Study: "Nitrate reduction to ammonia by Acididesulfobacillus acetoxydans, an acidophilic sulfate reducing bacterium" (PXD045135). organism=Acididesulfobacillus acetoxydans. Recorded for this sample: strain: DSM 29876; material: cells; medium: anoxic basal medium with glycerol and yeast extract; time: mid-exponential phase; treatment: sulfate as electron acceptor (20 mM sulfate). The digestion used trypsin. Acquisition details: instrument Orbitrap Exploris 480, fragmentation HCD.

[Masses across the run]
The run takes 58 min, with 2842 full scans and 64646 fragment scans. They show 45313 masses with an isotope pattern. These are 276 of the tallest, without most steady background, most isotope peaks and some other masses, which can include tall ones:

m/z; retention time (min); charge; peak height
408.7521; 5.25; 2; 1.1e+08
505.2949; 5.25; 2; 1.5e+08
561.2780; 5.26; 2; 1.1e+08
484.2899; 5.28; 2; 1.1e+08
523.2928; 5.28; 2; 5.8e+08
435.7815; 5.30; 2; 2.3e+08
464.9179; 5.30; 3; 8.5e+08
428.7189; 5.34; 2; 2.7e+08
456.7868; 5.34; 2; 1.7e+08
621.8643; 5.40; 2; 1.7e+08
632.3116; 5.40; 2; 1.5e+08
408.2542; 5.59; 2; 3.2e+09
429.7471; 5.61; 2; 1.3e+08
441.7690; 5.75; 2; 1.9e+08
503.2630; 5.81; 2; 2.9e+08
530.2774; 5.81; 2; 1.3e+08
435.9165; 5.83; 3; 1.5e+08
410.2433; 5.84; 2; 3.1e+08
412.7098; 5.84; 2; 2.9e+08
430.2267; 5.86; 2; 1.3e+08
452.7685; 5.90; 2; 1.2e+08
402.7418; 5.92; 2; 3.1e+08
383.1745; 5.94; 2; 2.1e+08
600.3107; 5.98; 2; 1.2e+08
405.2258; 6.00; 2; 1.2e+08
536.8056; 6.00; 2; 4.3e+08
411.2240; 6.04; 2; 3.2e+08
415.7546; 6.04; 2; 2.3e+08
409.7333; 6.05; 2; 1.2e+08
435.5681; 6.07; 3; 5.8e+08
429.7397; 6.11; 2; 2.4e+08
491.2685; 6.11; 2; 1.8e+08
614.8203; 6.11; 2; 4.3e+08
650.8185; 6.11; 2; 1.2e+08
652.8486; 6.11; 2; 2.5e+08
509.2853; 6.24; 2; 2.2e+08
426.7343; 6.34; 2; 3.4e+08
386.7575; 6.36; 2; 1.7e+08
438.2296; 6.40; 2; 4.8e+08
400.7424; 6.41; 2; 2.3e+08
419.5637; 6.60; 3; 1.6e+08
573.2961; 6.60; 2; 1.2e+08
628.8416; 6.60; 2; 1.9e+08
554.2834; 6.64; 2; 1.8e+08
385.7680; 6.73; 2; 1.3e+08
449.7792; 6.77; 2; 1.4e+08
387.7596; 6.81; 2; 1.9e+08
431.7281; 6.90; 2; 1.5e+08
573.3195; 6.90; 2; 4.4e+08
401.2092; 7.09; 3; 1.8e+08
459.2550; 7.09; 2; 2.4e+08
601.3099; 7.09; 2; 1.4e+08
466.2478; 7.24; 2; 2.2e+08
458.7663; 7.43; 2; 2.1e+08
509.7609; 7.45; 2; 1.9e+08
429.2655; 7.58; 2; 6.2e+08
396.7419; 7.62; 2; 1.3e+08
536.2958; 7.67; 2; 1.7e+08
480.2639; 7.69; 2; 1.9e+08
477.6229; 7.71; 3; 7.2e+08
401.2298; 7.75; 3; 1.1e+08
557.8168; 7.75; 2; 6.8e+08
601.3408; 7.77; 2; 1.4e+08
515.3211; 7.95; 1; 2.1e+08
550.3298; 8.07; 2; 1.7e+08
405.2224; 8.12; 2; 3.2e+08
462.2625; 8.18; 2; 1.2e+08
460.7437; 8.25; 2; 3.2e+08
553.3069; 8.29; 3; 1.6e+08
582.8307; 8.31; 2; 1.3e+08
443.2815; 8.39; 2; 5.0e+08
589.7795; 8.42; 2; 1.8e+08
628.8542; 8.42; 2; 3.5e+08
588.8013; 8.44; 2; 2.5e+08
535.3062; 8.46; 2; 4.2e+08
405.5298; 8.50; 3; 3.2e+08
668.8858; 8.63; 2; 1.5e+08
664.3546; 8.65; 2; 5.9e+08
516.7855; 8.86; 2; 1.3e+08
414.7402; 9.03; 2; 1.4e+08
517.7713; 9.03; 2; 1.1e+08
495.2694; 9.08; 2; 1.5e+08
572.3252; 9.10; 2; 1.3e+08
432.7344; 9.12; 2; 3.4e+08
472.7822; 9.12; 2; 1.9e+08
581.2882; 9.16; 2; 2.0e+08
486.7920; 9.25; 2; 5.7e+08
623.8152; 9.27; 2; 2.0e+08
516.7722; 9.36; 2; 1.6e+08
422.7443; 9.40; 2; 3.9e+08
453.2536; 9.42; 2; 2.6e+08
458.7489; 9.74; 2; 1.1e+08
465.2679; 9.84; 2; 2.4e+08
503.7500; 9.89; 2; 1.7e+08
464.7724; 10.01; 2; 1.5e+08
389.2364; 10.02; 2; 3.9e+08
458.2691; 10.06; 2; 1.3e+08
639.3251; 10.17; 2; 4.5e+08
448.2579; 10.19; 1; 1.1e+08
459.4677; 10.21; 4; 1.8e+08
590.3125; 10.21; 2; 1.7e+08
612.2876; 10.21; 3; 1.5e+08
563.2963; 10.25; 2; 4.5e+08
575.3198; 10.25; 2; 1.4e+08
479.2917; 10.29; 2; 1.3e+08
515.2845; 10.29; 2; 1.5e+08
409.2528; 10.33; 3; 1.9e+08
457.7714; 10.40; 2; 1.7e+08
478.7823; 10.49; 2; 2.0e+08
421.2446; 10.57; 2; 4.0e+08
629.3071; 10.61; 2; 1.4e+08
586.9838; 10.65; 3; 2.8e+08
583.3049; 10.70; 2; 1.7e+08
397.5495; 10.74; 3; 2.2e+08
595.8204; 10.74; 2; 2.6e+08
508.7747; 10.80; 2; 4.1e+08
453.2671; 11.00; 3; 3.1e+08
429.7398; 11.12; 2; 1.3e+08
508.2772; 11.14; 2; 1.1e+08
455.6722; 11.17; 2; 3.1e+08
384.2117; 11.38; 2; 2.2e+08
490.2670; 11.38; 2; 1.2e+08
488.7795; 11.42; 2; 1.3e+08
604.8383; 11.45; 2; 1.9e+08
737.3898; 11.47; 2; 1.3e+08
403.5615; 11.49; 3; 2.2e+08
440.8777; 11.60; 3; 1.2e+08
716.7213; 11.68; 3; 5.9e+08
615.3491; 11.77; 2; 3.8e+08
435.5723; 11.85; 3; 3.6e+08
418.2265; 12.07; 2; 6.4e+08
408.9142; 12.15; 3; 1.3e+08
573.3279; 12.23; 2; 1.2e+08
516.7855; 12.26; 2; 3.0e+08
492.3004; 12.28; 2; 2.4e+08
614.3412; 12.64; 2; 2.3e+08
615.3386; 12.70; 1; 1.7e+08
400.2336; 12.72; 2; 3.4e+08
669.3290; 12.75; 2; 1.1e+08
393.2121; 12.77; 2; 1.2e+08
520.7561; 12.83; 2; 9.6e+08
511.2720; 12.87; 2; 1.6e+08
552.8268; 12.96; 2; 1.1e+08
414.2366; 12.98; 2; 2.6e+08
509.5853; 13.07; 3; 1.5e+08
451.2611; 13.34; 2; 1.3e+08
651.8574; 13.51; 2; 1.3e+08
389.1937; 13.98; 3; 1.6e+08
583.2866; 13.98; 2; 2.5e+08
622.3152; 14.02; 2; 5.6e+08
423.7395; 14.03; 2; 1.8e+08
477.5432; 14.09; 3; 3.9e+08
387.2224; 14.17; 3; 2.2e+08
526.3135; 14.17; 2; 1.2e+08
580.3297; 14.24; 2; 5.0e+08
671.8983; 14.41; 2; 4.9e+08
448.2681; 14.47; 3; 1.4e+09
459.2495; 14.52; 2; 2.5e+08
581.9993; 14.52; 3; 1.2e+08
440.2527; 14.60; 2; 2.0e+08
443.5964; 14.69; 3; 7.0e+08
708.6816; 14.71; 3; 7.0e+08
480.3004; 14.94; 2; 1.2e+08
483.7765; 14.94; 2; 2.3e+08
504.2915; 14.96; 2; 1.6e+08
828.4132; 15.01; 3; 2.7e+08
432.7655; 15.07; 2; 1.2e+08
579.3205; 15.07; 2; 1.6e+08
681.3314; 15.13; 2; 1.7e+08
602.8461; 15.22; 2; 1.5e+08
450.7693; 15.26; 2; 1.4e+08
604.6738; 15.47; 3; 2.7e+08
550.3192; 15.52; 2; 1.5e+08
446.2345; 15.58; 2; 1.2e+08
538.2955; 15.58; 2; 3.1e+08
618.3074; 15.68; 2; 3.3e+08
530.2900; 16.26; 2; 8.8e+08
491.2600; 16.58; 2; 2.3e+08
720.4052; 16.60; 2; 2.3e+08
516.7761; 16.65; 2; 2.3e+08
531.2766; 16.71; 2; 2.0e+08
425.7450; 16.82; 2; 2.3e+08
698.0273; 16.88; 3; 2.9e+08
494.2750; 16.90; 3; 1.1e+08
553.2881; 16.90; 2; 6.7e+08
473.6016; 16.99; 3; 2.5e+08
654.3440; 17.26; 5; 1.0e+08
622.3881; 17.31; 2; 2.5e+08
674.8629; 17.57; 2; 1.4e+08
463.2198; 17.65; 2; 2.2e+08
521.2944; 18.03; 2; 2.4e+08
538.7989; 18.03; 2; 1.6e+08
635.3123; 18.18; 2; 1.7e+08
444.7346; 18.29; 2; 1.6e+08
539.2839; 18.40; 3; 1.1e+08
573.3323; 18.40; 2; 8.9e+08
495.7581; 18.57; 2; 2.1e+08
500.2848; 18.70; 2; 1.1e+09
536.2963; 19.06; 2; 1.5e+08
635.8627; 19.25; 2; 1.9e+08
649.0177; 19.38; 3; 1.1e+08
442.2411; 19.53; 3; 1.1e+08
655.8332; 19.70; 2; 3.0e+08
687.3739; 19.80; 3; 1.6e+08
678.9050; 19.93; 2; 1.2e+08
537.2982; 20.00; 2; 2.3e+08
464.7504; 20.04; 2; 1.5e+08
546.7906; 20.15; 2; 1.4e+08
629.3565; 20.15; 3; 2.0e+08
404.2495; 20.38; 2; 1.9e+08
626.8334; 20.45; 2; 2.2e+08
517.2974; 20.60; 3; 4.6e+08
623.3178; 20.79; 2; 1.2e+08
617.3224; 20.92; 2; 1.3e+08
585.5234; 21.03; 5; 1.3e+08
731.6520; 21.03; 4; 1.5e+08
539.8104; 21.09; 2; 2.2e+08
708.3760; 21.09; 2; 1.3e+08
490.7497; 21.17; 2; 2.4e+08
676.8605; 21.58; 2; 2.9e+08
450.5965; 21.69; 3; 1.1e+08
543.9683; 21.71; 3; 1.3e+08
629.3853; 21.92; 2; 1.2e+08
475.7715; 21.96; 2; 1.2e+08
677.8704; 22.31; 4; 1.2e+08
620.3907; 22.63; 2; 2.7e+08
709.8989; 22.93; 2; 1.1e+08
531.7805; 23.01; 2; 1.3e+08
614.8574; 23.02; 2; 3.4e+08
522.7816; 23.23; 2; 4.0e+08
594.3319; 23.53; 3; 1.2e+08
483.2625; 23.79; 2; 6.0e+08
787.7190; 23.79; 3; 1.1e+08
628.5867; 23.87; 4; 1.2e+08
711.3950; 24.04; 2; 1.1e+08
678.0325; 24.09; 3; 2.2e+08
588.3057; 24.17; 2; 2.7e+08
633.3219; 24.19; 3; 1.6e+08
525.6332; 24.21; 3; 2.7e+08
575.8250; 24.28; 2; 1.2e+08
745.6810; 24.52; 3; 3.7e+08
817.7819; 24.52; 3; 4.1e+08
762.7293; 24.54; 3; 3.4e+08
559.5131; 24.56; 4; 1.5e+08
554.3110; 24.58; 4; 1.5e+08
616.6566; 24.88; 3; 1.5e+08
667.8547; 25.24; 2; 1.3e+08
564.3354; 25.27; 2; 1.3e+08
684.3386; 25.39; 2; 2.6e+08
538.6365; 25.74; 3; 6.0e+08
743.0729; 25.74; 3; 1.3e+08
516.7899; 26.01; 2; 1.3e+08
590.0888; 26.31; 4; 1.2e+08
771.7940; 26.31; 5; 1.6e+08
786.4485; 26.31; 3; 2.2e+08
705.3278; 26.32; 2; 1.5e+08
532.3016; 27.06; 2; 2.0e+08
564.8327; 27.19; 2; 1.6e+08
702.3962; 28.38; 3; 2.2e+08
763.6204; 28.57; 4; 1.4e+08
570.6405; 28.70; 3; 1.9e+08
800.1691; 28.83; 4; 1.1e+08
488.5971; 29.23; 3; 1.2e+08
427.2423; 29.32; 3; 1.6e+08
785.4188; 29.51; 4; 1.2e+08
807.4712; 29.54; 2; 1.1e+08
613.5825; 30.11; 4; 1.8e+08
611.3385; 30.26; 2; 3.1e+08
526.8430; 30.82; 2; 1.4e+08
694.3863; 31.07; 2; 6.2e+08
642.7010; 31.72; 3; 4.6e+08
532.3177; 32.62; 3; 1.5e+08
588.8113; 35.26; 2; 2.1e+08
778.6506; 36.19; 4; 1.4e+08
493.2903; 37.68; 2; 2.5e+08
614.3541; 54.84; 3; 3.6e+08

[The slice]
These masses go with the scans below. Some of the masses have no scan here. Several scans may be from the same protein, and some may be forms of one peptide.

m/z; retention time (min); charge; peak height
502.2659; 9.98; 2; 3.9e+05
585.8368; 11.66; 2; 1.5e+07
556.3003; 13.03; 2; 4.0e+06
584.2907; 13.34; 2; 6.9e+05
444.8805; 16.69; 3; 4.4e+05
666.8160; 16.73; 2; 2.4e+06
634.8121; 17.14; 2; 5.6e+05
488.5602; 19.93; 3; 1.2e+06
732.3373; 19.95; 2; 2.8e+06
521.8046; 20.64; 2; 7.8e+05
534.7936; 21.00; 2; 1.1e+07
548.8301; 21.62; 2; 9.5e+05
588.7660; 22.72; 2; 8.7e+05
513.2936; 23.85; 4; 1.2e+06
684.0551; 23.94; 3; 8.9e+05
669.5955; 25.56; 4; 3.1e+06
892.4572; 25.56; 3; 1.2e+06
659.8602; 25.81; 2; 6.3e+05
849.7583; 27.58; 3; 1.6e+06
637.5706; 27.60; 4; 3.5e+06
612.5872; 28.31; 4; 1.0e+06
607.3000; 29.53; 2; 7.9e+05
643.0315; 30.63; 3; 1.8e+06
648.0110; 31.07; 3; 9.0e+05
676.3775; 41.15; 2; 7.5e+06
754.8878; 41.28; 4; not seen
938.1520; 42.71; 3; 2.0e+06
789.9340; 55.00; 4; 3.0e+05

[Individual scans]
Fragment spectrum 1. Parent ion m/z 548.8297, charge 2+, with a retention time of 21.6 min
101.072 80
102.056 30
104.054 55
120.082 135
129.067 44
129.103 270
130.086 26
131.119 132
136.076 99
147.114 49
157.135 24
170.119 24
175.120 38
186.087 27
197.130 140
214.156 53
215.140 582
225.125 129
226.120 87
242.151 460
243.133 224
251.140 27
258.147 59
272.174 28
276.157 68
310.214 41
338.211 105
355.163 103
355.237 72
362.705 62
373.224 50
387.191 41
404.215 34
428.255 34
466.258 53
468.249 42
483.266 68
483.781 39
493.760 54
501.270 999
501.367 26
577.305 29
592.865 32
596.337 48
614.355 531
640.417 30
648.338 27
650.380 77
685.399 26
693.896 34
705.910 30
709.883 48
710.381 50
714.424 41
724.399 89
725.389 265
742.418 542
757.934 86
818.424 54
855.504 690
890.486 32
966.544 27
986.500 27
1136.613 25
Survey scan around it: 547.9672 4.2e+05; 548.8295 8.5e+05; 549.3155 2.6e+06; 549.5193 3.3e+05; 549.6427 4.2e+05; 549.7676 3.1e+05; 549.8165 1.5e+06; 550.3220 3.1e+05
ID: LQLGALQPTR
Confidence in the match: almost certain
From: NAD dependent epimerase/dehydratase, LLPSF_EDH_00030 family (DEACI_2051, A0A8S0Y0I8)
What each peak is:
175.120  y1
373.224  y3
501.270  y4
614.355  y5
685.399  y6
742.418  y7
855.504  y8
428.255  y8^2
242.151  b2
355.237  b3
483.266  y4-H2O
724.399  y7-H2O
725.389  y7-NH3
362.705  y7-H2O^2
966.544  y9-NH3
483.781  y9-NH3^2
225.125  b2-NH3
338.211  b3-NH3
466.258  b5-NH3
214.156  a2
129.067  internal GA
226.120  internal QP
101.072  immonium Q

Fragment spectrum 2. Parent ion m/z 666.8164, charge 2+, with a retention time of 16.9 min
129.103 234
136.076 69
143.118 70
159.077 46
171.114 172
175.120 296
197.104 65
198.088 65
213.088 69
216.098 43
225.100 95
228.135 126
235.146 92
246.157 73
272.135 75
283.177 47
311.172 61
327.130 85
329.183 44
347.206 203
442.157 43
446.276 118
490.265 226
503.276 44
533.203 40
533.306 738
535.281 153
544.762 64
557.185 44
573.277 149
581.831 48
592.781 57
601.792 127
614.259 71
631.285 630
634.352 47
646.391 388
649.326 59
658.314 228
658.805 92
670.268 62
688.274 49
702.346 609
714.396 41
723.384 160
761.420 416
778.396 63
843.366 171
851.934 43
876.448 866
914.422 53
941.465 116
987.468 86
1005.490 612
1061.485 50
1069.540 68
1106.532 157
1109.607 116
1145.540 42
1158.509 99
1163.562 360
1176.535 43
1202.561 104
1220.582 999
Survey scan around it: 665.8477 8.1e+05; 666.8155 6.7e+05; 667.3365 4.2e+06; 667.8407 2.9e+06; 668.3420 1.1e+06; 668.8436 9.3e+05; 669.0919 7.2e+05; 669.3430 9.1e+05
ID: RDFPDPDISDR
Confidence in the match: almost certain
From: Uncharacterized protein (DEACI_0527, A0A8S0Y244)
What each peak is:
175.120  y1
490.265  y4
702.346  y6
914.422  y8
1061.485  y9
1176.535  y10
272.135  b2
631.285  b5
843.366  b7
1158.509  b10
614.259  b5-NH3

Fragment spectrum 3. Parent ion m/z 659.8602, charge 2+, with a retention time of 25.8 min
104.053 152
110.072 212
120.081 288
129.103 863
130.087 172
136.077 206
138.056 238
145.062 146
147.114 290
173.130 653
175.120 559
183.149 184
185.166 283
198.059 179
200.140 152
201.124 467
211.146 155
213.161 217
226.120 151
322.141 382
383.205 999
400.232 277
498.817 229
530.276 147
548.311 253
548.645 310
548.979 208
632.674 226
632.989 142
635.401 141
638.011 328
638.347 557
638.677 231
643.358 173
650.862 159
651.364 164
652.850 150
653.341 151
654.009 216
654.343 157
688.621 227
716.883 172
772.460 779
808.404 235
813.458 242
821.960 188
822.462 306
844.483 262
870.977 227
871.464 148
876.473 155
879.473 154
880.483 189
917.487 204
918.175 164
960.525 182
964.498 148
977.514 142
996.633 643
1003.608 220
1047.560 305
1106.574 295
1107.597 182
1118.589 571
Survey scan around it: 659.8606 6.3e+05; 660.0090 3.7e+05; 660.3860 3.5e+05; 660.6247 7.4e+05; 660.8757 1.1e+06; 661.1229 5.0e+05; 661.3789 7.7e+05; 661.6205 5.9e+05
ID: SIASGMPLSAVTGK
Confidence in the match: highly likely
From: 4-aminobutyrate aminotransferase (DEACI_1736, A0A8S0W9G4)
What each peak is:
147.114  y1
772.460  y8
960.525  y10
1047.560  y11
1118.589  y12
201.124  b2
129.103  y1-H2O
130.087  y1-NH3
173.130  a2
650.862  precursor-H2O^2
104.053  immonium M
651.364  precursor-H2O^2 M+1

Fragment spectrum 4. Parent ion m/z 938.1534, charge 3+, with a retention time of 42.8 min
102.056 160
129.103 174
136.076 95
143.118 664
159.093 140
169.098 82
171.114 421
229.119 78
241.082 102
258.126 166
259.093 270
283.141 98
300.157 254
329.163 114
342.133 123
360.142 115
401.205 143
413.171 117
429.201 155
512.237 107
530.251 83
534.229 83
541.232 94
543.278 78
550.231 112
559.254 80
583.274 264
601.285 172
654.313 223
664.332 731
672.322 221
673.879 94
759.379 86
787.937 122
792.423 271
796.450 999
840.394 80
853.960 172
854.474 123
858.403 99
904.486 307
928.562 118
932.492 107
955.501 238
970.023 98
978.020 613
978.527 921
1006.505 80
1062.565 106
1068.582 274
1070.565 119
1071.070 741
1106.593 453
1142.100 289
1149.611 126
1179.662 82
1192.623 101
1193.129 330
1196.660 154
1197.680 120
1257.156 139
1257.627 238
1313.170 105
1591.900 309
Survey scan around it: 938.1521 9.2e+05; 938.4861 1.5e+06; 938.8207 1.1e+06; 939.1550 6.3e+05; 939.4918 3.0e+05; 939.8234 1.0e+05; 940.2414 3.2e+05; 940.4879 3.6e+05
ID: GLEETAAWFTDPANLKLYKPASYNL
Confidence in the match: almost certain
From: NAD dependent epimerase/dehydratase, LLPSF_EDH_00030 family (DEACI_2051, A0A8S0Y0I8)
What each peak is:
664.332  y6
792.423  y7
955.501  y8
1068.582  y9
1196.660  y10
1591.900  y14
796.450  y14^2
853.960  y15^2
904.486  y16^2
978.020  y17^2
1071.070  y18^2
1106.593  y19^2
1142.100  y20^2
1192.623  y21^2
1257.156  y22^2
171.114  b2
300.157  b3
429.201  b4
530.251  b5
601.285  b6
672.322  b7
858.403  b8
229.119  y2-NH3
1179.662  y10-NH3
787.937  y14-NH3^2
1062.565  y18-NH3^2
1313.170  y23-NH3^2
512.237  b5-H2O
583.274  b6-H2O
654.313  b7-H2O
840.394  b8-H2O
143.118  a2
401.205  a4
169.098  internal PA
241.082  internal EE-H2O
258.126  internal AW
259.093  internal EE
283.141  internal PAN
329.163  internal AAW
342.133  internal EET-H2O
360.142  internal EET
550.231  internal WFTD
102.056  immonium E
136.076  immonium Y
159.093  immonium W
978.527  y17^2 M+1

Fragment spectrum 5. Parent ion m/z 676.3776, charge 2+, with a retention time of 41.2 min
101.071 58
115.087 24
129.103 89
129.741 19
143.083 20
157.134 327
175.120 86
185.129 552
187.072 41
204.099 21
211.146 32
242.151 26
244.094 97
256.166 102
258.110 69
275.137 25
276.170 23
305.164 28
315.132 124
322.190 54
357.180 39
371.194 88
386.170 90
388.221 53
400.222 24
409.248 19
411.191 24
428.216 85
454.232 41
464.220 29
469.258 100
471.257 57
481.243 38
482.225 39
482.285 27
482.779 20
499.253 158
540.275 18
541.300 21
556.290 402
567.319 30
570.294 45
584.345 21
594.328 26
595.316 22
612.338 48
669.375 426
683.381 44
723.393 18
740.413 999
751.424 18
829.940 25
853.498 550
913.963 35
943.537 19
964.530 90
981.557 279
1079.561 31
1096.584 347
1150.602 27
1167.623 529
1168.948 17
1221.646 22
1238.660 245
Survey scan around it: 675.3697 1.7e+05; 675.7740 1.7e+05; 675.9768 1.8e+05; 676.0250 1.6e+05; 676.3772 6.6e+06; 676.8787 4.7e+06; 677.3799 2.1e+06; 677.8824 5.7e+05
ID: IAADQLALSFFR
Confidence in the match: almost certain
From: NAD dependent epimerase/dehydratase, LLPSF_EDH_00030 family (DEACI_2051, A0A8S0Y0I8)
What each peak is:
175.120  y1
322.190  y2
469.258  y3
556.290  y4
669.375  y5
740.413  y6
853.498  y7
981.557  y8
1096.584  y9
1167.623  y10
1238.660  y11
185.129  b2
256.166  b3
371.194  b4
499.253  b5
612.338  b6
683.381  b7
305.164  y2-NH3
723.393  y6-NH3
964.530  y8-NH3
1079.561  y9-NH3
1150.602  y10-NH3
481.243  b5-H2O
482.225  b5-NH3
594.328  b6-H2O
595.316  b6-NH3
157.134  a2
471.257  a5
584.345  a6
115.087  internal AA-CO
143.083  internal AA
187.072  internal AD
242.151  internal QL
244.094  internal DQ
258.110  internal AAD
315.132  internal ADQ
357.180  internal DQL
386.170  internal AADQ
428.216  internal ADQL
101.071  immonium Q

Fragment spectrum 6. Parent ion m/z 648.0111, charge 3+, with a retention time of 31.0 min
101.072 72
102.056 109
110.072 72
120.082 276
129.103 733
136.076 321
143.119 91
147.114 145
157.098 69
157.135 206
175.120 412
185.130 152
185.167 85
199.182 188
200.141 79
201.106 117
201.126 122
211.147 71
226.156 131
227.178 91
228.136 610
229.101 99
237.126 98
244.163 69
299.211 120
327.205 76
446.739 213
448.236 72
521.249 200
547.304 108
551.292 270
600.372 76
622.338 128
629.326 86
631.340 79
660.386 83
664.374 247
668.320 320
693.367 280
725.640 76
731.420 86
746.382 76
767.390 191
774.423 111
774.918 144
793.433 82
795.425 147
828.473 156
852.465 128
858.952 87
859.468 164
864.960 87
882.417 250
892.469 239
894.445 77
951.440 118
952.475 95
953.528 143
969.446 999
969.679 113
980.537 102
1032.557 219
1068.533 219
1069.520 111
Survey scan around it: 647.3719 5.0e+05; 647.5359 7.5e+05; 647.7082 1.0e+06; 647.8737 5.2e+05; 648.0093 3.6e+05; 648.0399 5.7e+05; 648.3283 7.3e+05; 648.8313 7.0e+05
ID: VGAEYTEVLQGLGVHDVR
Confidence in the match: highly likely
From: Cyanophycinase (DEACI_0519, A0A8S0Y1S4)
What each peak is:
175.120  y1
852.465  y8
980.537  y9
547.304  y10^2
793.433  y14^2
157.098  b2
228.136  b3
129.103  a2
200.141  a3
327.205  internal GLGV
101.072  immonium Q
102.056  immonium E
110.072  immonium H
136.076  immonium Y

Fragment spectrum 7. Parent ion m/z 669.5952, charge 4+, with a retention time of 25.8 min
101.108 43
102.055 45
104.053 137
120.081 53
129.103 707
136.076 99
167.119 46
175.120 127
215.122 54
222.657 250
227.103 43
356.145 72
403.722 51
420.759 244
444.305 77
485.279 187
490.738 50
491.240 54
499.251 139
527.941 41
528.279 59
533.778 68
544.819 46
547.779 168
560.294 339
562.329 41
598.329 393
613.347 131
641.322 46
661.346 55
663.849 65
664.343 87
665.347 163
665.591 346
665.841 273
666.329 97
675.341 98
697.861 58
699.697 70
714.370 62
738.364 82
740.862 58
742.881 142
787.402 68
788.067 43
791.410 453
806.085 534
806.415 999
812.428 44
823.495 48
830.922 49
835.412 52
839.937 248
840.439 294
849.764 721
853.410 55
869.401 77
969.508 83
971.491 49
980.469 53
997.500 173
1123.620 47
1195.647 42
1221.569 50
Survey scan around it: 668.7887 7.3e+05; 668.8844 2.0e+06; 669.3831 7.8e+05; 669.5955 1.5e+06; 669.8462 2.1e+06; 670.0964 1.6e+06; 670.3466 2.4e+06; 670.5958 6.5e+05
ID: KMGFDRVYPPGTMPEEPIADLRR
Confidence in the match: almost certain
From: Glutamate mutase sigma subunit (glmS, A0A8S0Y1I9)
What each peak is:
175.120  y1
444.305  y3
222.657  y3^2
420.759  y7^2
485.279  y8^2
1195.647  y10
598.329  y10^2
663.849  y11^2
714.370  y12^2
742.881  y13^2
791.410  y14^2
527.941  y14^3
839.937  y15^2
560.294  y15^3
806.085  y21^3
849.764  y22^3
997.500  b8
499.251  b8^2
547.779  b9^2
675.341  b12^2
740.862  b13^2
613.347  y5-NH3
980.469  b8-NH3
490.738  b8-NH3^2
666.329  b12-H2O^2
101.108  a1
969.508  a8
227.103  internal PE
356.145  internal PEE
102.055  immonium E
104.053  immonium M
120.081  immonium F
136.076  immonium Y
491.240  b8-NH3^2 M+1
528.279  y14^3 M+1
806.415  y21^3 M+1
840.439  y15^2 M+1

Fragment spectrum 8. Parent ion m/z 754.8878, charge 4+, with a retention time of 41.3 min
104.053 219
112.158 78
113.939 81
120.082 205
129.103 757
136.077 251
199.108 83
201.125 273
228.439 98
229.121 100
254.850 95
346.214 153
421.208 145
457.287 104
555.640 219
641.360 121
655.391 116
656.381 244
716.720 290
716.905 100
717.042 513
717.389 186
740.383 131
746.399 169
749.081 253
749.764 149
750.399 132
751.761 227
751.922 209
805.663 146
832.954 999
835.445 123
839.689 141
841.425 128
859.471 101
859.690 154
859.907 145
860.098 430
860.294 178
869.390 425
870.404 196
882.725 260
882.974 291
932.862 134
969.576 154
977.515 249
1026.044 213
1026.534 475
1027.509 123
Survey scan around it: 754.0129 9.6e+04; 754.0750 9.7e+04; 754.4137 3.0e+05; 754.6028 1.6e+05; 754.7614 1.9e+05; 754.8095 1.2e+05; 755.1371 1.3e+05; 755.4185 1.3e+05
ID: MGFDRVYPPGTMPEEPIADLRRDLGLA
Confidence in the match: about even
From: Glutamate mutase sigma subunit (glmS, A0A8S0Y1I9), if the peptide is right
What each peak is:
457.287  y8^2
655.391  y12^2
832.954  y15^2
555.640  y15^3
977.515  y18^2
1026.044  y19^2
716.720  y20^3
869.390  b7
750.399  precursor-H2O^4
104.053  immonium M
120.082  immonium F
136.077  immonium Y

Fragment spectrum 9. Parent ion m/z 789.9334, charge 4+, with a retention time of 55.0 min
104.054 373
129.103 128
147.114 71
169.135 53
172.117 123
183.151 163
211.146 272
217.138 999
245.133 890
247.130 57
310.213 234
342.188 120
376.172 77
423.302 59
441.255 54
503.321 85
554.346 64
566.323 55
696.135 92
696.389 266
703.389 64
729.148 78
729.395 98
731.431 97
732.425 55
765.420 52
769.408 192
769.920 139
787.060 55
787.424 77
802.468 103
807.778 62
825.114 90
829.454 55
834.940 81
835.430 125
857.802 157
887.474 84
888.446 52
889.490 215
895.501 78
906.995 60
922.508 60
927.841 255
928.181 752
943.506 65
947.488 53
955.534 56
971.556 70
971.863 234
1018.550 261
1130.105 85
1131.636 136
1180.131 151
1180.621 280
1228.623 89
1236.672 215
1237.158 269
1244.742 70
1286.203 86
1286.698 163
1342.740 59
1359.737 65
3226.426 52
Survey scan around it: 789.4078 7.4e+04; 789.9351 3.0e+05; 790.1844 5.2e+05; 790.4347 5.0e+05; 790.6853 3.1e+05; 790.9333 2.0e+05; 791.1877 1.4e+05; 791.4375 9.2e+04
ID: MLMPLVITDEKLDQGLDILESALDKVEK
Confidence in the match: almost certain
From: 4-aminobutyrate aminotransferase (DEACI_1736, A0A8S0W9G4)
What each peak is:
147.114  y1
503.321  y4
731.431  y6
802.468  y7
889.490  y8
1018.550  y9
1131.636  y10
566.323  y10^2
1359.737  y12
765.420  y14^2
829.454  y15^2
943.506  y17^2
1180.131  y21^2
1236.672  y22^2
1286.203  y23^2
857.802  y23^3
1342.740  y24^2
895.501  y24^3
927.841  y25^3
696.135  y25^4
245.133  b2
376.172  b3
928.181  b25^3
129.103  y1-H2O
217.138  a2
183.151  internal PL-CO
211.146  internal PL
310.213  internal PLV
342.188  internal LMP
423.302  internal PLVI
441.255  internal MPLV
104.054  immonium M
696.389  y25^4 M+1
1286.698  y23^2 M+1

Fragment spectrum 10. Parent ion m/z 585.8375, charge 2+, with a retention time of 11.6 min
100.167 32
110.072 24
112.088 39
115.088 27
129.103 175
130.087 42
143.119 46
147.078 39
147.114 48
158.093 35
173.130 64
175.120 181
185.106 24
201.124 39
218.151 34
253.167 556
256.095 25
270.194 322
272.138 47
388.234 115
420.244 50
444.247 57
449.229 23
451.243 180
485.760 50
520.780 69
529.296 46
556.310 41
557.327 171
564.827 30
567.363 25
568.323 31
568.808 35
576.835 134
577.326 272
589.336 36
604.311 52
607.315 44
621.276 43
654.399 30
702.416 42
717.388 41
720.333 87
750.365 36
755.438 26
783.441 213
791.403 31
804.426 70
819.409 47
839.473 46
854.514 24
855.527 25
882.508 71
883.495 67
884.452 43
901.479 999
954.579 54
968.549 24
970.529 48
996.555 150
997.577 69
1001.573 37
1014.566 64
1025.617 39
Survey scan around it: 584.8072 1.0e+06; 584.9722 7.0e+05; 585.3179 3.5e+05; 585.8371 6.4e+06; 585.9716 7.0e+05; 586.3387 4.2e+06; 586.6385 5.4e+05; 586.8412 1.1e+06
ID: LRPSLSEVNR
Confidence in the match: almost certain
From: NAD dependent epimerase/dehydratase, LLPSF_EDH_00030 family (DEACI_2051, A0A8S0Y0I8)
What each peak is:
175.120  y1
388.234  y3
604.311  y5
717.388  y6
804.426  y7
901.479  y8
451.243  y8^2
529.296  y9^2
270.194  b2
567.363  b5
654.399  b6
783.441  b7
882.508  b8
996.555  b9
158.093  y1-NH3
272.138  y2-NH3
884.452  y8-NH3
520.780  y9-NH3^2
253.167  b2-NH3
854.514  a8
576.835  precursor-H2O^2
577.326  precursor-NH3^2
173.130  internal SL-CO
201.124  internal SL
112.088  immonium R-NH3
Likely interfering peptide: AYRDDVVTTKYPEAK/3 at m/z 585.97, with y1 147.114, y2 218.151, y4 444.247, y5 607.315, b6 720.333, b7 819.409

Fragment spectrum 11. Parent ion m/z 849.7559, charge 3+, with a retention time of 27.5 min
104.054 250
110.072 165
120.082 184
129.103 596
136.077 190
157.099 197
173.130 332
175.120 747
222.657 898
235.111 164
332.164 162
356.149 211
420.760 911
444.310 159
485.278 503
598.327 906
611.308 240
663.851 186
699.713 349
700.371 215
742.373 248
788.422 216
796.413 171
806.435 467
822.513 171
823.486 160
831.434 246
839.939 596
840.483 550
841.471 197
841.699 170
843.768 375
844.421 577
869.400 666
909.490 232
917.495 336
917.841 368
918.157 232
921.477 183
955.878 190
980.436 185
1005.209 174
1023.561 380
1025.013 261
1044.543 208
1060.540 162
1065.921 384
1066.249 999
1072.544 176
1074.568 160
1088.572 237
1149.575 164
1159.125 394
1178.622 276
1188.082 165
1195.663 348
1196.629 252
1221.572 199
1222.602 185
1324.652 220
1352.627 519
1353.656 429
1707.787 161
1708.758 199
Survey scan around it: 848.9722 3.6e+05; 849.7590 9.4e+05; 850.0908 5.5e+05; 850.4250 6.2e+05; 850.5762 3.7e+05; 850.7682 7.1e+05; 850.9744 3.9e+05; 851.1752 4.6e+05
Relative to scan 7, the neutral mass is about 128.11 Da lighter. The peaks in common include scan 7's y3, y3^2, y7^2, y8^2, y10, y10^2, y11^2 and y15^2. Moved by the same mass: scan 7's b8 to 869.400 (b7 here).
ID: MGFDRVYPPGTMPEEPIADLRR
Confidence in the match: highly likely
From: Glutamate mutase sigma subunit (glmS, A0A8S0Y1I9)
What each peak is:
175.120  y1
444.310  y3
222.657  y3^2
420.760  y7^2
485.278  y8^2
1195.663  y10
598.327  y10^2
663.851  y11^2
839.939  y15^2
921.477  y16^2
869.400  b7
1221.572  b11
1352.627  b12
1707.787  b15
822.513  y7-H2O
823.486  y7-NH3
1178.622  y10-NH3
831.434  y15-NH3^2
843.768  precursor-H2O^3
356.149  internal PEE
104.054  immonium M
120.082  immonium F
136.077  immonium Y

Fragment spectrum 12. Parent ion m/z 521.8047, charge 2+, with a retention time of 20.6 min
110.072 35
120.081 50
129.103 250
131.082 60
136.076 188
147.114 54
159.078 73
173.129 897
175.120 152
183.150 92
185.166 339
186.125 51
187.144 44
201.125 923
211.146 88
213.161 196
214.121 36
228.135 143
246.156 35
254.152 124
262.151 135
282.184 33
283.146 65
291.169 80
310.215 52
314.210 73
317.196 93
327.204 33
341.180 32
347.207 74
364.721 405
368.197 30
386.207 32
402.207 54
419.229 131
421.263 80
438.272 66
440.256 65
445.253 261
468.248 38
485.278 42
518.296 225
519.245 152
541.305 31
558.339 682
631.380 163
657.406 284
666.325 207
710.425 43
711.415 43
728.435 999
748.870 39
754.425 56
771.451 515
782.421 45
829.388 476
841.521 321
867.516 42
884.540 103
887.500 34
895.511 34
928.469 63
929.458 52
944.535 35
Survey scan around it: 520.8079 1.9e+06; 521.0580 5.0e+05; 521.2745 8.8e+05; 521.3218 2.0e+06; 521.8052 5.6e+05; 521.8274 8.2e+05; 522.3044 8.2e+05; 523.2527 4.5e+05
ID: GTLNVLQAAR
Confidence in the match: almost certain
From: NAD dependent epimerase/dehydratase, LLPSF_EDH_00030 family (DEACI_2051, A0A8S0Y0I8)
What each peak is:
175.120  y1
246.156  y2
317.196  y3
445.253  y4
558.339  y5
657.406  y6
771.451  y7
884.540  y8
159.078  b2
386.207  b4
485.278  b5
541.305  y5-NH3
754.425  y7-NH3
867.516  y8-NH3
254.152  b3-H2O
368.197  b4-H2O
468.248  b5-NH3
131.082  a2
327.204  internal LNV
Likely interfering peptide: TVLPLVQSGK/2 at m/z 521.32, with y1 147.114, b2 201.125, y3 291.169, b3 314.210, y4 419.229, y5 518.296, y6 631.380, y7 728.435, y8 841.521

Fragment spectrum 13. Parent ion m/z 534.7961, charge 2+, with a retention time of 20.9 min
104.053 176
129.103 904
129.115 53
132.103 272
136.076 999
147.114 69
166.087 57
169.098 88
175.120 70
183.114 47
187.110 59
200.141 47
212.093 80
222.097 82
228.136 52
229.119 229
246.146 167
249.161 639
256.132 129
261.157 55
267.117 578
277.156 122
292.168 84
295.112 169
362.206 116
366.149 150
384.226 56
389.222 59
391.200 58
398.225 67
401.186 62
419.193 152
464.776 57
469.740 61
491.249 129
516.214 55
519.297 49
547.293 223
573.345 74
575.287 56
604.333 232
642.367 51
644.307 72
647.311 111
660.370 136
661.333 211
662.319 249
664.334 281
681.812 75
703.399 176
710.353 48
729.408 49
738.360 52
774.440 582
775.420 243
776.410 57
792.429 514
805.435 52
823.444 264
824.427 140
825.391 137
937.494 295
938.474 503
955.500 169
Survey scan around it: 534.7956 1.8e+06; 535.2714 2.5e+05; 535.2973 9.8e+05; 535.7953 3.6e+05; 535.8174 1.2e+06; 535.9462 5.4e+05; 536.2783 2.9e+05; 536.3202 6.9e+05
Against scan 4, the neutral mass is about 1743.86 Da lighter. The peaks in common include scan 4's y6, y7 and y8.
ID: LYKPASYNL
Confidence in the match: almost certain
From: NAD dependent epimerase/dehydratase, LLPSF_EDH_00030 family (DEACI_2051, A0A8S0Y0I8)
What each peak is:
132.103  y1
246.146  y2
664.334  y6
792.429  y7
955.500  y8
277.156  b2
573.345  b5
660.370  b6
823.444  b7
937.494  b8
228.136  y2-H2O
229.119  y2-NH3
391.200  y3-H2O
647.311  y6-NH3
938.474  y8-NH3
469.740  y8-NH3^2
642.367  b6-H2O
805.435  b7-H2O
249.161  a2
169.098  internal PA
256.132  internal PAS
292.168  internal YK
384.226  internal KPAS
389.222  internal YKP
419.193  internal PASY
136.076  immonium Y
Likely interfering peptide: MYAVIETGGK/2 at m/z 534.78, with y1 147.114, y3 261.157, b2 295.112, y4 362.206, b3 366.149, y5 491.249, y6 604.333, y7 703.399, y8 774.440

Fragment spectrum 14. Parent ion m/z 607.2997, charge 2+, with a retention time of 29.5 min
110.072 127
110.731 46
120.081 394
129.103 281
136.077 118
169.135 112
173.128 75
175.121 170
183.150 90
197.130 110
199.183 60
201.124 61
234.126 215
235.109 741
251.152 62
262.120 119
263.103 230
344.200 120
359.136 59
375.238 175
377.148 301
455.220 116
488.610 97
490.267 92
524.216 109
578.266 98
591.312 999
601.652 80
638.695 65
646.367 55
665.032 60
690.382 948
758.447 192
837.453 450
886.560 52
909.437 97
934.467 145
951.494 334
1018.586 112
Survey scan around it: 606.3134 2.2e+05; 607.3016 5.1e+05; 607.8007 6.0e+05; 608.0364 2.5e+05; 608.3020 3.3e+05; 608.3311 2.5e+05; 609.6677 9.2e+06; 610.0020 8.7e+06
ID: DFNFVTDTVR
Confidence in the match: almost certain
From: NAD dependent epimerase/dehydratase, LLPSF_EDH_00030 family (DEACI_2051, A0A8S0Y0I8)
What each peak is:
175.121  y1
375.238  y3
490.267  y4
591.312  y5
690.382  y6
837.453  y7
951.494  y8
263.103  b2
377.148  b3
524.216  b4
934.467  y8-NH3
359.136  b3-H2O
235.109  a2
173.128  internal VT-CO
201.124  internal VT
234.126  internal FN-CO
262.120  internal FN
120.081  immonium F

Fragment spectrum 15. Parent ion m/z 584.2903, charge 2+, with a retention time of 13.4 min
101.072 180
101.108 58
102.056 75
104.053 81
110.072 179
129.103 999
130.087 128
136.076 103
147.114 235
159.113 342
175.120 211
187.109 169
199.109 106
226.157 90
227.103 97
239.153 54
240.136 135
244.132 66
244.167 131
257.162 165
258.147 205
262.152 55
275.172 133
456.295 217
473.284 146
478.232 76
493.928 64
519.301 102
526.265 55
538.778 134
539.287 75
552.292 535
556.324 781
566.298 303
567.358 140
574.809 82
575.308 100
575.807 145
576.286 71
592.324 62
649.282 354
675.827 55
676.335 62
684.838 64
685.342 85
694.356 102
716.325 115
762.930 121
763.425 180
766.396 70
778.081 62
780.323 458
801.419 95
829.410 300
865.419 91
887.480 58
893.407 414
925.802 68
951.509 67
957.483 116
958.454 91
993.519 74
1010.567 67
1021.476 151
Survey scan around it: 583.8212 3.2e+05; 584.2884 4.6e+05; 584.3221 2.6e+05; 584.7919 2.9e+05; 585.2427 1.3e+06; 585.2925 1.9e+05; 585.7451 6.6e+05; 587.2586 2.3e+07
ID: MRM(+15.99)VDMIQK
Confidence in the match: about even
Other candidates: M(+15.99)RMVDMIQK (about even)
From: Pyrimidine-nucleoside phosphorylase (DEACI_1291, A0A8S0W2D9)
What each peak is (first sequence):
147.114  y1
275.172  y2
519.301  y4
649.282  b5
780.323  b6
893.407  b7
1021.476  b8
129.103  y1-H2O
130.087  y1-NH3
257.162  y2-H2O
258.147  y2-NH3
716.325  b6-CH4SO
829.410  b7-CH4SO
552.292  precursor-CH4SO^2
101.072  immonium Q
101.108  immonium K
104.053  immonium M

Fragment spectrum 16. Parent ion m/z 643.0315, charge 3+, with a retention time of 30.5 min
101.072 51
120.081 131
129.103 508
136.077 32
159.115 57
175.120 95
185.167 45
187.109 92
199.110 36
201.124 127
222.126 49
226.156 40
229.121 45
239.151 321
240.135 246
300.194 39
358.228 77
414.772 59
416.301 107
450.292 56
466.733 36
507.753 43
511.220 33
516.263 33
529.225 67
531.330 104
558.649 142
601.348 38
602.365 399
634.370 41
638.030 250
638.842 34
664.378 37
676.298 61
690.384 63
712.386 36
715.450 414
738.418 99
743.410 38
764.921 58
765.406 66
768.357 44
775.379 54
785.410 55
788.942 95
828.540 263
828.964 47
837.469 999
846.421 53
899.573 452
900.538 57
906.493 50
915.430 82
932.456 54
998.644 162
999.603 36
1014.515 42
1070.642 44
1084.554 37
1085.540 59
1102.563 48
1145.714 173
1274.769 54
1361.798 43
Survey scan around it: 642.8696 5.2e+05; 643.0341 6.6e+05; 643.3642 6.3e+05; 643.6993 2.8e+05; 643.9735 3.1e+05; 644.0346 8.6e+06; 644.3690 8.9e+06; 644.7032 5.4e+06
ID: SVLVNSGAEAVENAVKIAR
Confidence in the match: highly likely
From: 4-aminobutyrate aminotransferase (DEACI_1736, A0A8S0W9G4)
What each peak is:
175.120  y1
900.538  y8
999.603  y9
1070.642  y10
664.378  y13^2
764.921  y15^2
187.109  b2
300.194  b3
159.115  a2

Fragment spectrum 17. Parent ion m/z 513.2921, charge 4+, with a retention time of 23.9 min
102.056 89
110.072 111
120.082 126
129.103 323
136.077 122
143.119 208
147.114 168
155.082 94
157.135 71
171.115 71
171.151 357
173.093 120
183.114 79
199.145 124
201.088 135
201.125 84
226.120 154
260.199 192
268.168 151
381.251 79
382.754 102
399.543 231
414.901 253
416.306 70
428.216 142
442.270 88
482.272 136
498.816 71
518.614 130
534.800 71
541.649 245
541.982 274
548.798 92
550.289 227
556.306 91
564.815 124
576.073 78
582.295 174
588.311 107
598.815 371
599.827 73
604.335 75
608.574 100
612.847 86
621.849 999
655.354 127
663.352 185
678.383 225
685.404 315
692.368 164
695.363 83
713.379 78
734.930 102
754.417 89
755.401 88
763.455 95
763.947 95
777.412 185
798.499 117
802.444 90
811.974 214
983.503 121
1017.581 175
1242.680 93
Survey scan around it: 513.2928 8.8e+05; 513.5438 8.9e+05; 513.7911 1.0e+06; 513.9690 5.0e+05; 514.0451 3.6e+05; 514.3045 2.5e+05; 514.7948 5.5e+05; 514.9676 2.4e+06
ID: VVDNPGLLPQSKYHLEIK
Confidence in the match: almost certain
From: Pyrimidine-nucleoside phosphorylase (DEACI_1291, A0A8S0W2D9)
What each peak is:
147.114  y1
260.199  y2
802.444  y6
1017.581  y8
1242.680  y10
621.849  y10^2
414.901  y10^3
678.383  y11^2
734.930  y12^2
763.455  y13^2
811.974  y14^2
541.649  y14^3
199.145  b2
428.216  b4
582.295  b6
695.363  b7
129.103  y1-H2O
564.815  y9-NH3^2
612.847  y10-H2O^2
171.151  a2
143.119  internal GL-CO
155.082  internal PG
171.115  internal GL
226.120  internal PQ
268.168  internal PGL
381.251  internal PGLL
102.056  immonium E
110.072  immonium H
136.077  immonium Y
541.982  y14^3 M+1

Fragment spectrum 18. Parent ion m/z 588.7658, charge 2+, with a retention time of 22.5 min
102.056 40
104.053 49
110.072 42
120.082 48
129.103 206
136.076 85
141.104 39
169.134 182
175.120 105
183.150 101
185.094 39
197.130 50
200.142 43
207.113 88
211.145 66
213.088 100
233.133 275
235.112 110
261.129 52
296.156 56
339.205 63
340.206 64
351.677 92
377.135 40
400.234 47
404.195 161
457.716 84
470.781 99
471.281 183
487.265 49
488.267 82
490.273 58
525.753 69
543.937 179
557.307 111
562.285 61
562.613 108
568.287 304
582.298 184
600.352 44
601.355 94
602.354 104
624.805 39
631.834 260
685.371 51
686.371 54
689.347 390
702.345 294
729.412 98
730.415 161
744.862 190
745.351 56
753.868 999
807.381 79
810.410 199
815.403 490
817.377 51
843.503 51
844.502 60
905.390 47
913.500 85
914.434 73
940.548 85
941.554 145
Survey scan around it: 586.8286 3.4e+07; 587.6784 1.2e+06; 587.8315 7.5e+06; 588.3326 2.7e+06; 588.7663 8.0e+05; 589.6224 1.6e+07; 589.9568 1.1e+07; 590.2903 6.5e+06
Compared with scan 2, the neutral mass is about 156.10 Da lighter. Shared peaks include scan 2's y1, y6 and y8.
ID: DFPDPDISDR
Confidence in the match: highly likely
From: Uncharacterized protein (DEACI_0527, A0A8S0Y244)
What each peak is:
175.120  y1
702.345  y6
351.677  y6^2
817.377  y7
914.434  y8
457.716  y8^2
235.112  a2
120.082  immonium F

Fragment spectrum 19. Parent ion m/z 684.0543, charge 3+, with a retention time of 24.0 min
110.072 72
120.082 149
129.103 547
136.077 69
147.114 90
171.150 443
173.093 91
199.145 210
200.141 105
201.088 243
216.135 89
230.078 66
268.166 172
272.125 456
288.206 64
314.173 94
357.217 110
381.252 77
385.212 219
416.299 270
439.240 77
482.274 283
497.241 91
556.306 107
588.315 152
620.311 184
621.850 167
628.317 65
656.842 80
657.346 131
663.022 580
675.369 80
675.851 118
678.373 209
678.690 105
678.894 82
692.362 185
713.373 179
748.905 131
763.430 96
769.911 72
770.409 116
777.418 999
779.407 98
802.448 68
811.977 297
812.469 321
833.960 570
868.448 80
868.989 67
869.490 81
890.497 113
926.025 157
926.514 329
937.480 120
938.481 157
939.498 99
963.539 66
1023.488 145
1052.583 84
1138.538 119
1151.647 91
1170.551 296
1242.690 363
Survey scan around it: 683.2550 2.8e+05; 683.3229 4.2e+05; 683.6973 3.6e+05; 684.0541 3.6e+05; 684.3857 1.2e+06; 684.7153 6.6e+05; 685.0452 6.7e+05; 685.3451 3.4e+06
Same neutral mass as scan 17, in a different charge state and at about the same time. The peaks in common include scan 17's b2, y1, y6, y10, y10^2 and y14^2.
ID: VVDNPGLLPQSKYHLEIK
Confidence in the match: highly likely
From: Pyrimidine-nucleoside phosphorylase (DEACI_1291, A0A8S0W2D9)
What each peak is:
147.114  y1
802.448  y6
1242.690  y10
621.850  y10^2
811.977  y14^2
868.989  y15^2
926.514  y16^2
199.145  b2
314.173  b3
129.103  y1-H2O
171.150  a2
678.373  precursor-NH3^3
268.166  internal PGL
381.252  internal PGLL
110.072  immonium H
136.077  immonium Y
869.490  y15^2 M+1
Likely interfering peptide: AEALIGIAHPDFREDLRK/3 at m/z 684.38, with b2 201.088, b3 272.125, b4 385.212, y3 416.299, y7 963.539

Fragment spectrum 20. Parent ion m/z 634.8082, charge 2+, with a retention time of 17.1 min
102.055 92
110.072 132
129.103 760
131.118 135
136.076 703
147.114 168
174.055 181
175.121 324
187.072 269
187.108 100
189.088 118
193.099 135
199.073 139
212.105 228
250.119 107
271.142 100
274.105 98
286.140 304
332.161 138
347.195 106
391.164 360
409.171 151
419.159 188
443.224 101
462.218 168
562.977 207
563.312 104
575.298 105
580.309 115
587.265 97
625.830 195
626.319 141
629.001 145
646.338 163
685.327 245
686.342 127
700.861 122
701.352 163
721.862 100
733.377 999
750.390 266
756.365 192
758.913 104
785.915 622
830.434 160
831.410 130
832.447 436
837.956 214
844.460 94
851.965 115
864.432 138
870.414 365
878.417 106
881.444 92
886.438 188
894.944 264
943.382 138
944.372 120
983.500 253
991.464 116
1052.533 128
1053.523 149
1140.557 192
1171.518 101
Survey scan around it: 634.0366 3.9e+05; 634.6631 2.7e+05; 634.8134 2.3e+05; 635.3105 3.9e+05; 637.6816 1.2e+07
ID: ESGYVSAIDAEK
Confidence in the match: almost certain
From: Pyrimidine-nucleoside phosphorylase (DEACI_1291, A0A8S0W2D9)
What each peak is:
147.114  y1
347.195  y3
462.218  y4
646.338  y6
733.377  y7
832.447  y8
1052.533  y10
274.105  b3
129.103  y1-H2O
199.073  b2-H2O
419.159  b4-H2O
102.055  a1
189.088  a2
136.076  immonium Y

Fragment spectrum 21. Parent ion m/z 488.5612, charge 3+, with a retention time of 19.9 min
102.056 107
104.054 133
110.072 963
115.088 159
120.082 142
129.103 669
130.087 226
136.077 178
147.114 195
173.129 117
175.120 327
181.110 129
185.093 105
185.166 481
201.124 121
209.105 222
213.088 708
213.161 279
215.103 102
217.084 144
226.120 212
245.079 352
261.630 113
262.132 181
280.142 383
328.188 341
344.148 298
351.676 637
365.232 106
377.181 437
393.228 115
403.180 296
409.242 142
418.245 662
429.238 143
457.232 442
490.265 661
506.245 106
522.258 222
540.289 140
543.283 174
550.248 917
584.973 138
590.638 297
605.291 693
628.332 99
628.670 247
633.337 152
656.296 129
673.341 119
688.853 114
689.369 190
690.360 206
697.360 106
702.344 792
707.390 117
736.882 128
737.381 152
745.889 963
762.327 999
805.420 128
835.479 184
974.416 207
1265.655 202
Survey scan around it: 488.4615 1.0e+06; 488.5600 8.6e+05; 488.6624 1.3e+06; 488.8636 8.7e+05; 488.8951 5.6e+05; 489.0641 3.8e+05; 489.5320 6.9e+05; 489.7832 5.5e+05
Compared with scan 2, this peptide measures about 131.04 Da heavier. Shared peaks include scan 2's y1, y4 and y6. Moved by the same mass: that scan's b2 to 403.180 (b3 here), b5 to 762.327 (b6 here), b7 to 974.416 (b8 here).
ID: MRDFPDPDISDR
Confidence in the match: almost certain
From: Uncharacterized protein (DEACI_0527, A0A8S0Y244)
What each peak is:
175.120  y1
377.181  y3
490.265  y4
605.291  y5
702.344  y6
351.676  y6^2
403.180  b3
550.248  b4
762.327  b6
974.416  b8
104.054  immonium M
120.082  immonium F

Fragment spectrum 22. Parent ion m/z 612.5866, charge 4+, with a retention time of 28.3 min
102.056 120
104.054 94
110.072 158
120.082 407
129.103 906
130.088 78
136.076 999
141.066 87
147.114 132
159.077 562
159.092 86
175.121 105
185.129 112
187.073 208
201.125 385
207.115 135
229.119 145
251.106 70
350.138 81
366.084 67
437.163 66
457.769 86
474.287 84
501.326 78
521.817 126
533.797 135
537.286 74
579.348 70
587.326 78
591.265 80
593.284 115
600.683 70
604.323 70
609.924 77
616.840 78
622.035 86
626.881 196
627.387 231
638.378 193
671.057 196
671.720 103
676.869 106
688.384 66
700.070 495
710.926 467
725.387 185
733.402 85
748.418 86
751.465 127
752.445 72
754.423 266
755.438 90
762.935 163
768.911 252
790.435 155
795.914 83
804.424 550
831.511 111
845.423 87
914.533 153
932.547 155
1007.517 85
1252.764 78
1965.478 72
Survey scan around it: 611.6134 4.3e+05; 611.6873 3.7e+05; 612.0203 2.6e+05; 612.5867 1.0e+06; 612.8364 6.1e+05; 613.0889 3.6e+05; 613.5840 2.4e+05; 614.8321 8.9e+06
ID: DAYSFSDLKPAPIKYIHQVVR
Confidence in the match: almost certain
From: Pyrimidine-nucleoside phosphorylase (DEACI_1291, A0A8S0W2D9)
What each peak is:
175.121  y1
501.326  y4
638.378  y5
751.465  y6
914.533  y7
457.769  y7^2
521.817  y8^2
1252.764  y10
626.881  y10^2
710.926  y12^2
474.287  y12^3
831.511  y14^2
932.547  y16^2
622.035  y16^3
671.057  y17^3
700.070  y18^3
754.423  y19^3
187.073  b2
350.138  b3
437.163  b4
725.387  b19^3
159.077  a2
201.125  internal DL-CO
229.119  internal DL
251.106  internal YS
110.072  immonium H
120.082  immonium F
136.076  immonium Y
627.387  y10^2 M+1

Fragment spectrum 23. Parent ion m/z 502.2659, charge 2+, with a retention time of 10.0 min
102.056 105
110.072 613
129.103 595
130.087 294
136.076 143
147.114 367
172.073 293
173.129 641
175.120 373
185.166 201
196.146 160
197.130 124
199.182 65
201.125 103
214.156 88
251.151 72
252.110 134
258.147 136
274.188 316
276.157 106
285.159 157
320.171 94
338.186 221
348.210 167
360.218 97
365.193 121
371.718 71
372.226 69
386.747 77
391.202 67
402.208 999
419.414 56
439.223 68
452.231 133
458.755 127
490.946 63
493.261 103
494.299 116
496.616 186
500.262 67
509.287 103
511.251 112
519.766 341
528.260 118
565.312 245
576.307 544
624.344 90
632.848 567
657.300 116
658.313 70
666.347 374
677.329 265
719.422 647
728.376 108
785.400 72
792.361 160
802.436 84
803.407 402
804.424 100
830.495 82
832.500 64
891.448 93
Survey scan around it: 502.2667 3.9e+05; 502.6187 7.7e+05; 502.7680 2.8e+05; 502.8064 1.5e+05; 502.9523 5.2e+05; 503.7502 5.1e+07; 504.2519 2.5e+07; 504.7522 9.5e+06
ID: SLHNLYEK
Confidence in the match: almost certain
From: Cyanophycinase (DEACI_0519, A0A8S0Y1S4)
What each peak is:
147.114  y1
276.157  y2
439.223  y3
666.347  y5
803.407  y6
402.208  y6^2
458.755  y7^2
201.125  b2
338.186  b3
452.231  b4
565.312  b5
728.376  b6
129.103  y1-H2O
130.087  y1-NH3
258.147  y2-H2O
785.400  y6-H2O
320.171  b3-H2O
173.129  a2
493.261  precursor-H2O^2
251.151  internal LH
252.110  internal HN
365.193  internal LHN
391.202  internal NLY
528.260  internal HNLY
102.056  immonium E
110.072  immonium H
136.076  immonium Y
Likely interfering peptide: NGLPLHGPAK/2 at m/z 502.29, with b2 172.073, b3 285.159, y4 372.226, y5 509.287, y7 719.422

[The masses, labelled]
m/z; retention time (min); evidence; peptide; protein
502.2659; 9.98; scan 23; SLHNLYEK; Cyanophycinase (A0A8S0Y1S4)
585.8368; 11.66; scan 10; LRPSLSEVNR; NAD dependent epimerase/dehydratase, LLPSF_EDH_00030 family (A0A8S0Y0I8)
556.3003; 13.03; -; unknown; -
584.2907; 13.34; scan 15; MRM(+15.99)VDMIQK (site uncertain); Pyrimidine-nucleoside phosphorylase (A0A8S0W2D9)
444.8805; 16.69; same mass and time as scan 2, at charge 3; RDFPDPDISDR; Uncharacterized protein (A0A8S0Y244)
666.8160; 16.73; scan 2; RDFPDPDISDR; Uncharacterized protein (A0A8S0Y244)
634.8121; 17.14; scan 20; ESGYVSAIDAEK; Pyrimidine-nucleoside phosphorylase (A0A8S0W2D9)
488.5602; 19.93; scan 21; MRDFPDPDISDR; Uncharacterized protein (A0A8S0Y244)
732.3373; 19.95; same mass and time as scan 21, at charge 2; MRDFPDPDISDR; Uncharacterized protein (A0A8S0Y244)
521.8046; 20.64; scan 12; GTLNVLQAAR; NAD dependent epimerase/dehydratase, LLPSF_EDH_00030 family (A0A8S0Y0I8)
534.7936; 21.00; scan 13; LYKPASYNL; NAD dependent epimerase/dehydratase, LLPSF_EDH_00030 family (A0A8S0Y0I8)
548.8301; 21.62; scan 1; LQLGALQPTR; NAD dependent epimerase/dehydratase, LLPSF_EDH_00030 family (A0A8S0Y0I8)
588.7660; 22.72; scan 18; DFPDPDISDR; Uncharacterized protein (A0A8S0Y244)
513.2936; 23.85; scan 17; VVDNPGLLPQSKYHLEIK; Pyrimidine-nucleoside phosphorylase (A0A8S0W2D9)
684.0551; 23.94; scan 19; VVDNPGLLPQSKYHLEIK; Pyrimidine-nucleoside phosphorylase (A0A8S0W2D9)
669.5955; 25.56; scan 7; KMGFDRVYPPGTMPEEPIADLRR; glmS
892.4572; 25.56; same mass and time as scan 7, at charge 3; KMGFDRVYPPGTMPEEPIADLRR; glmS
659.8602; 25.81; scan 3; SIASGMPLSAVTGK; 4-aminobutyrate aminotransferase (A0A8S0W9G4)
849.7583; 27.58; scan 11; MGFDRVYPPGTMPEEPIADLRR; glmS
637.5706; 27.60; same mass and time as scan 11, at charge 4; MGFDRVYPPGTMPEEPIADLRR; glmS
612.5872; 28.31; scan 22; DAYSFSDLKPAPIKYIHQVVR; Pyrimidine-nucleoside phosphorylase (A0A8S0W2D9)
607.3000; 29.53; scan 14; DFNFVTDTVR; NAD dependent epimerase/dehydratase, LLPSF_EDH_00030 family (A0A8S0Y0I8)
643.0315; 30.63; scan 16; SVLVNSGAEAVENAVKIAR; 4-aminobutyrate aminotransferase (A0A8S0W9G4)
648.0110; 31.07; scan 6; VGAEYTEVLQGLGVHDVR; Cyanophycinase (A0A8S0Y1S4)
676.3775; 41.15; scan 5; IAADQLALSFFR; NAD dependent epimerase/dehydratase, LLPSF_EDH_00030 family (A0A8S0Y0I8)
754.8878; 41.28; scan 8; MGFDRVYPPGTMPEEPIADLRRDLGLA (uncertain); glmS, if the peptide is right
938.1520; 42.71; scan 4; GLEETAAWFTDPANLKLYKPASYNL; NAD dependent epimerase/dehydratase, LLPSF_EDH_00030 family (A0A8S0Y0I8)
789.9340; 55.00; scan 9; MLMPLVITDEKLDQGLDILESALDKVEK; 4-aminobutyrate aminotransferase (A0A8S0W9G4)

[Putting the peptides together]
- Scans 1, 4, 5, 10, 12, 13 and 14: 7 peptides of NAD dependent epimerase/dehydratase, LLPSF_EDH_00030 family (DEACI_2051, A0A8S0Y0I8). These scans cover residues 154-163, 204-215, 254-273, 323-332 and 359-383 of its 383 residues.
- Scans 2, 18 and 21: 3 peptides of Uncharacterized protein (DEACI_0527, A0A8S0Y244). These scans cover residues 45-56 of its 72 residues.
- Scans 3, 9 and 16: 3 peptides of 4-aminobutyrate aminotransferase (DEACI_1736, A0A8S0W9G4). These scans cover residues 112-130, 283-296 and 413-440 of its 448 residues.
- Scans 6 and 23: 2 peptides of Cyanophycinase (DEACI_0519, A0A8S0Y1S4). These scans cover residues 50-67 and 114-121 of its 266 residues.
- Scans 7 and 11: 2 peptides of Glutamate mutase sigma subunit (glmS, A0A8S0Y1I9). These scans cover residues 113-135 of its 140 residues. Scan 8 may belong here too.
- Scans 15, 17, 19, 20 and 22: 4 peptides of Pyrimidine-nucleoside phosphorylase (DEACI_1291, A0A8S0W2D9). These scans cover residues 1-9, 322-339, 342-353 and 413-433 of its 433 residues.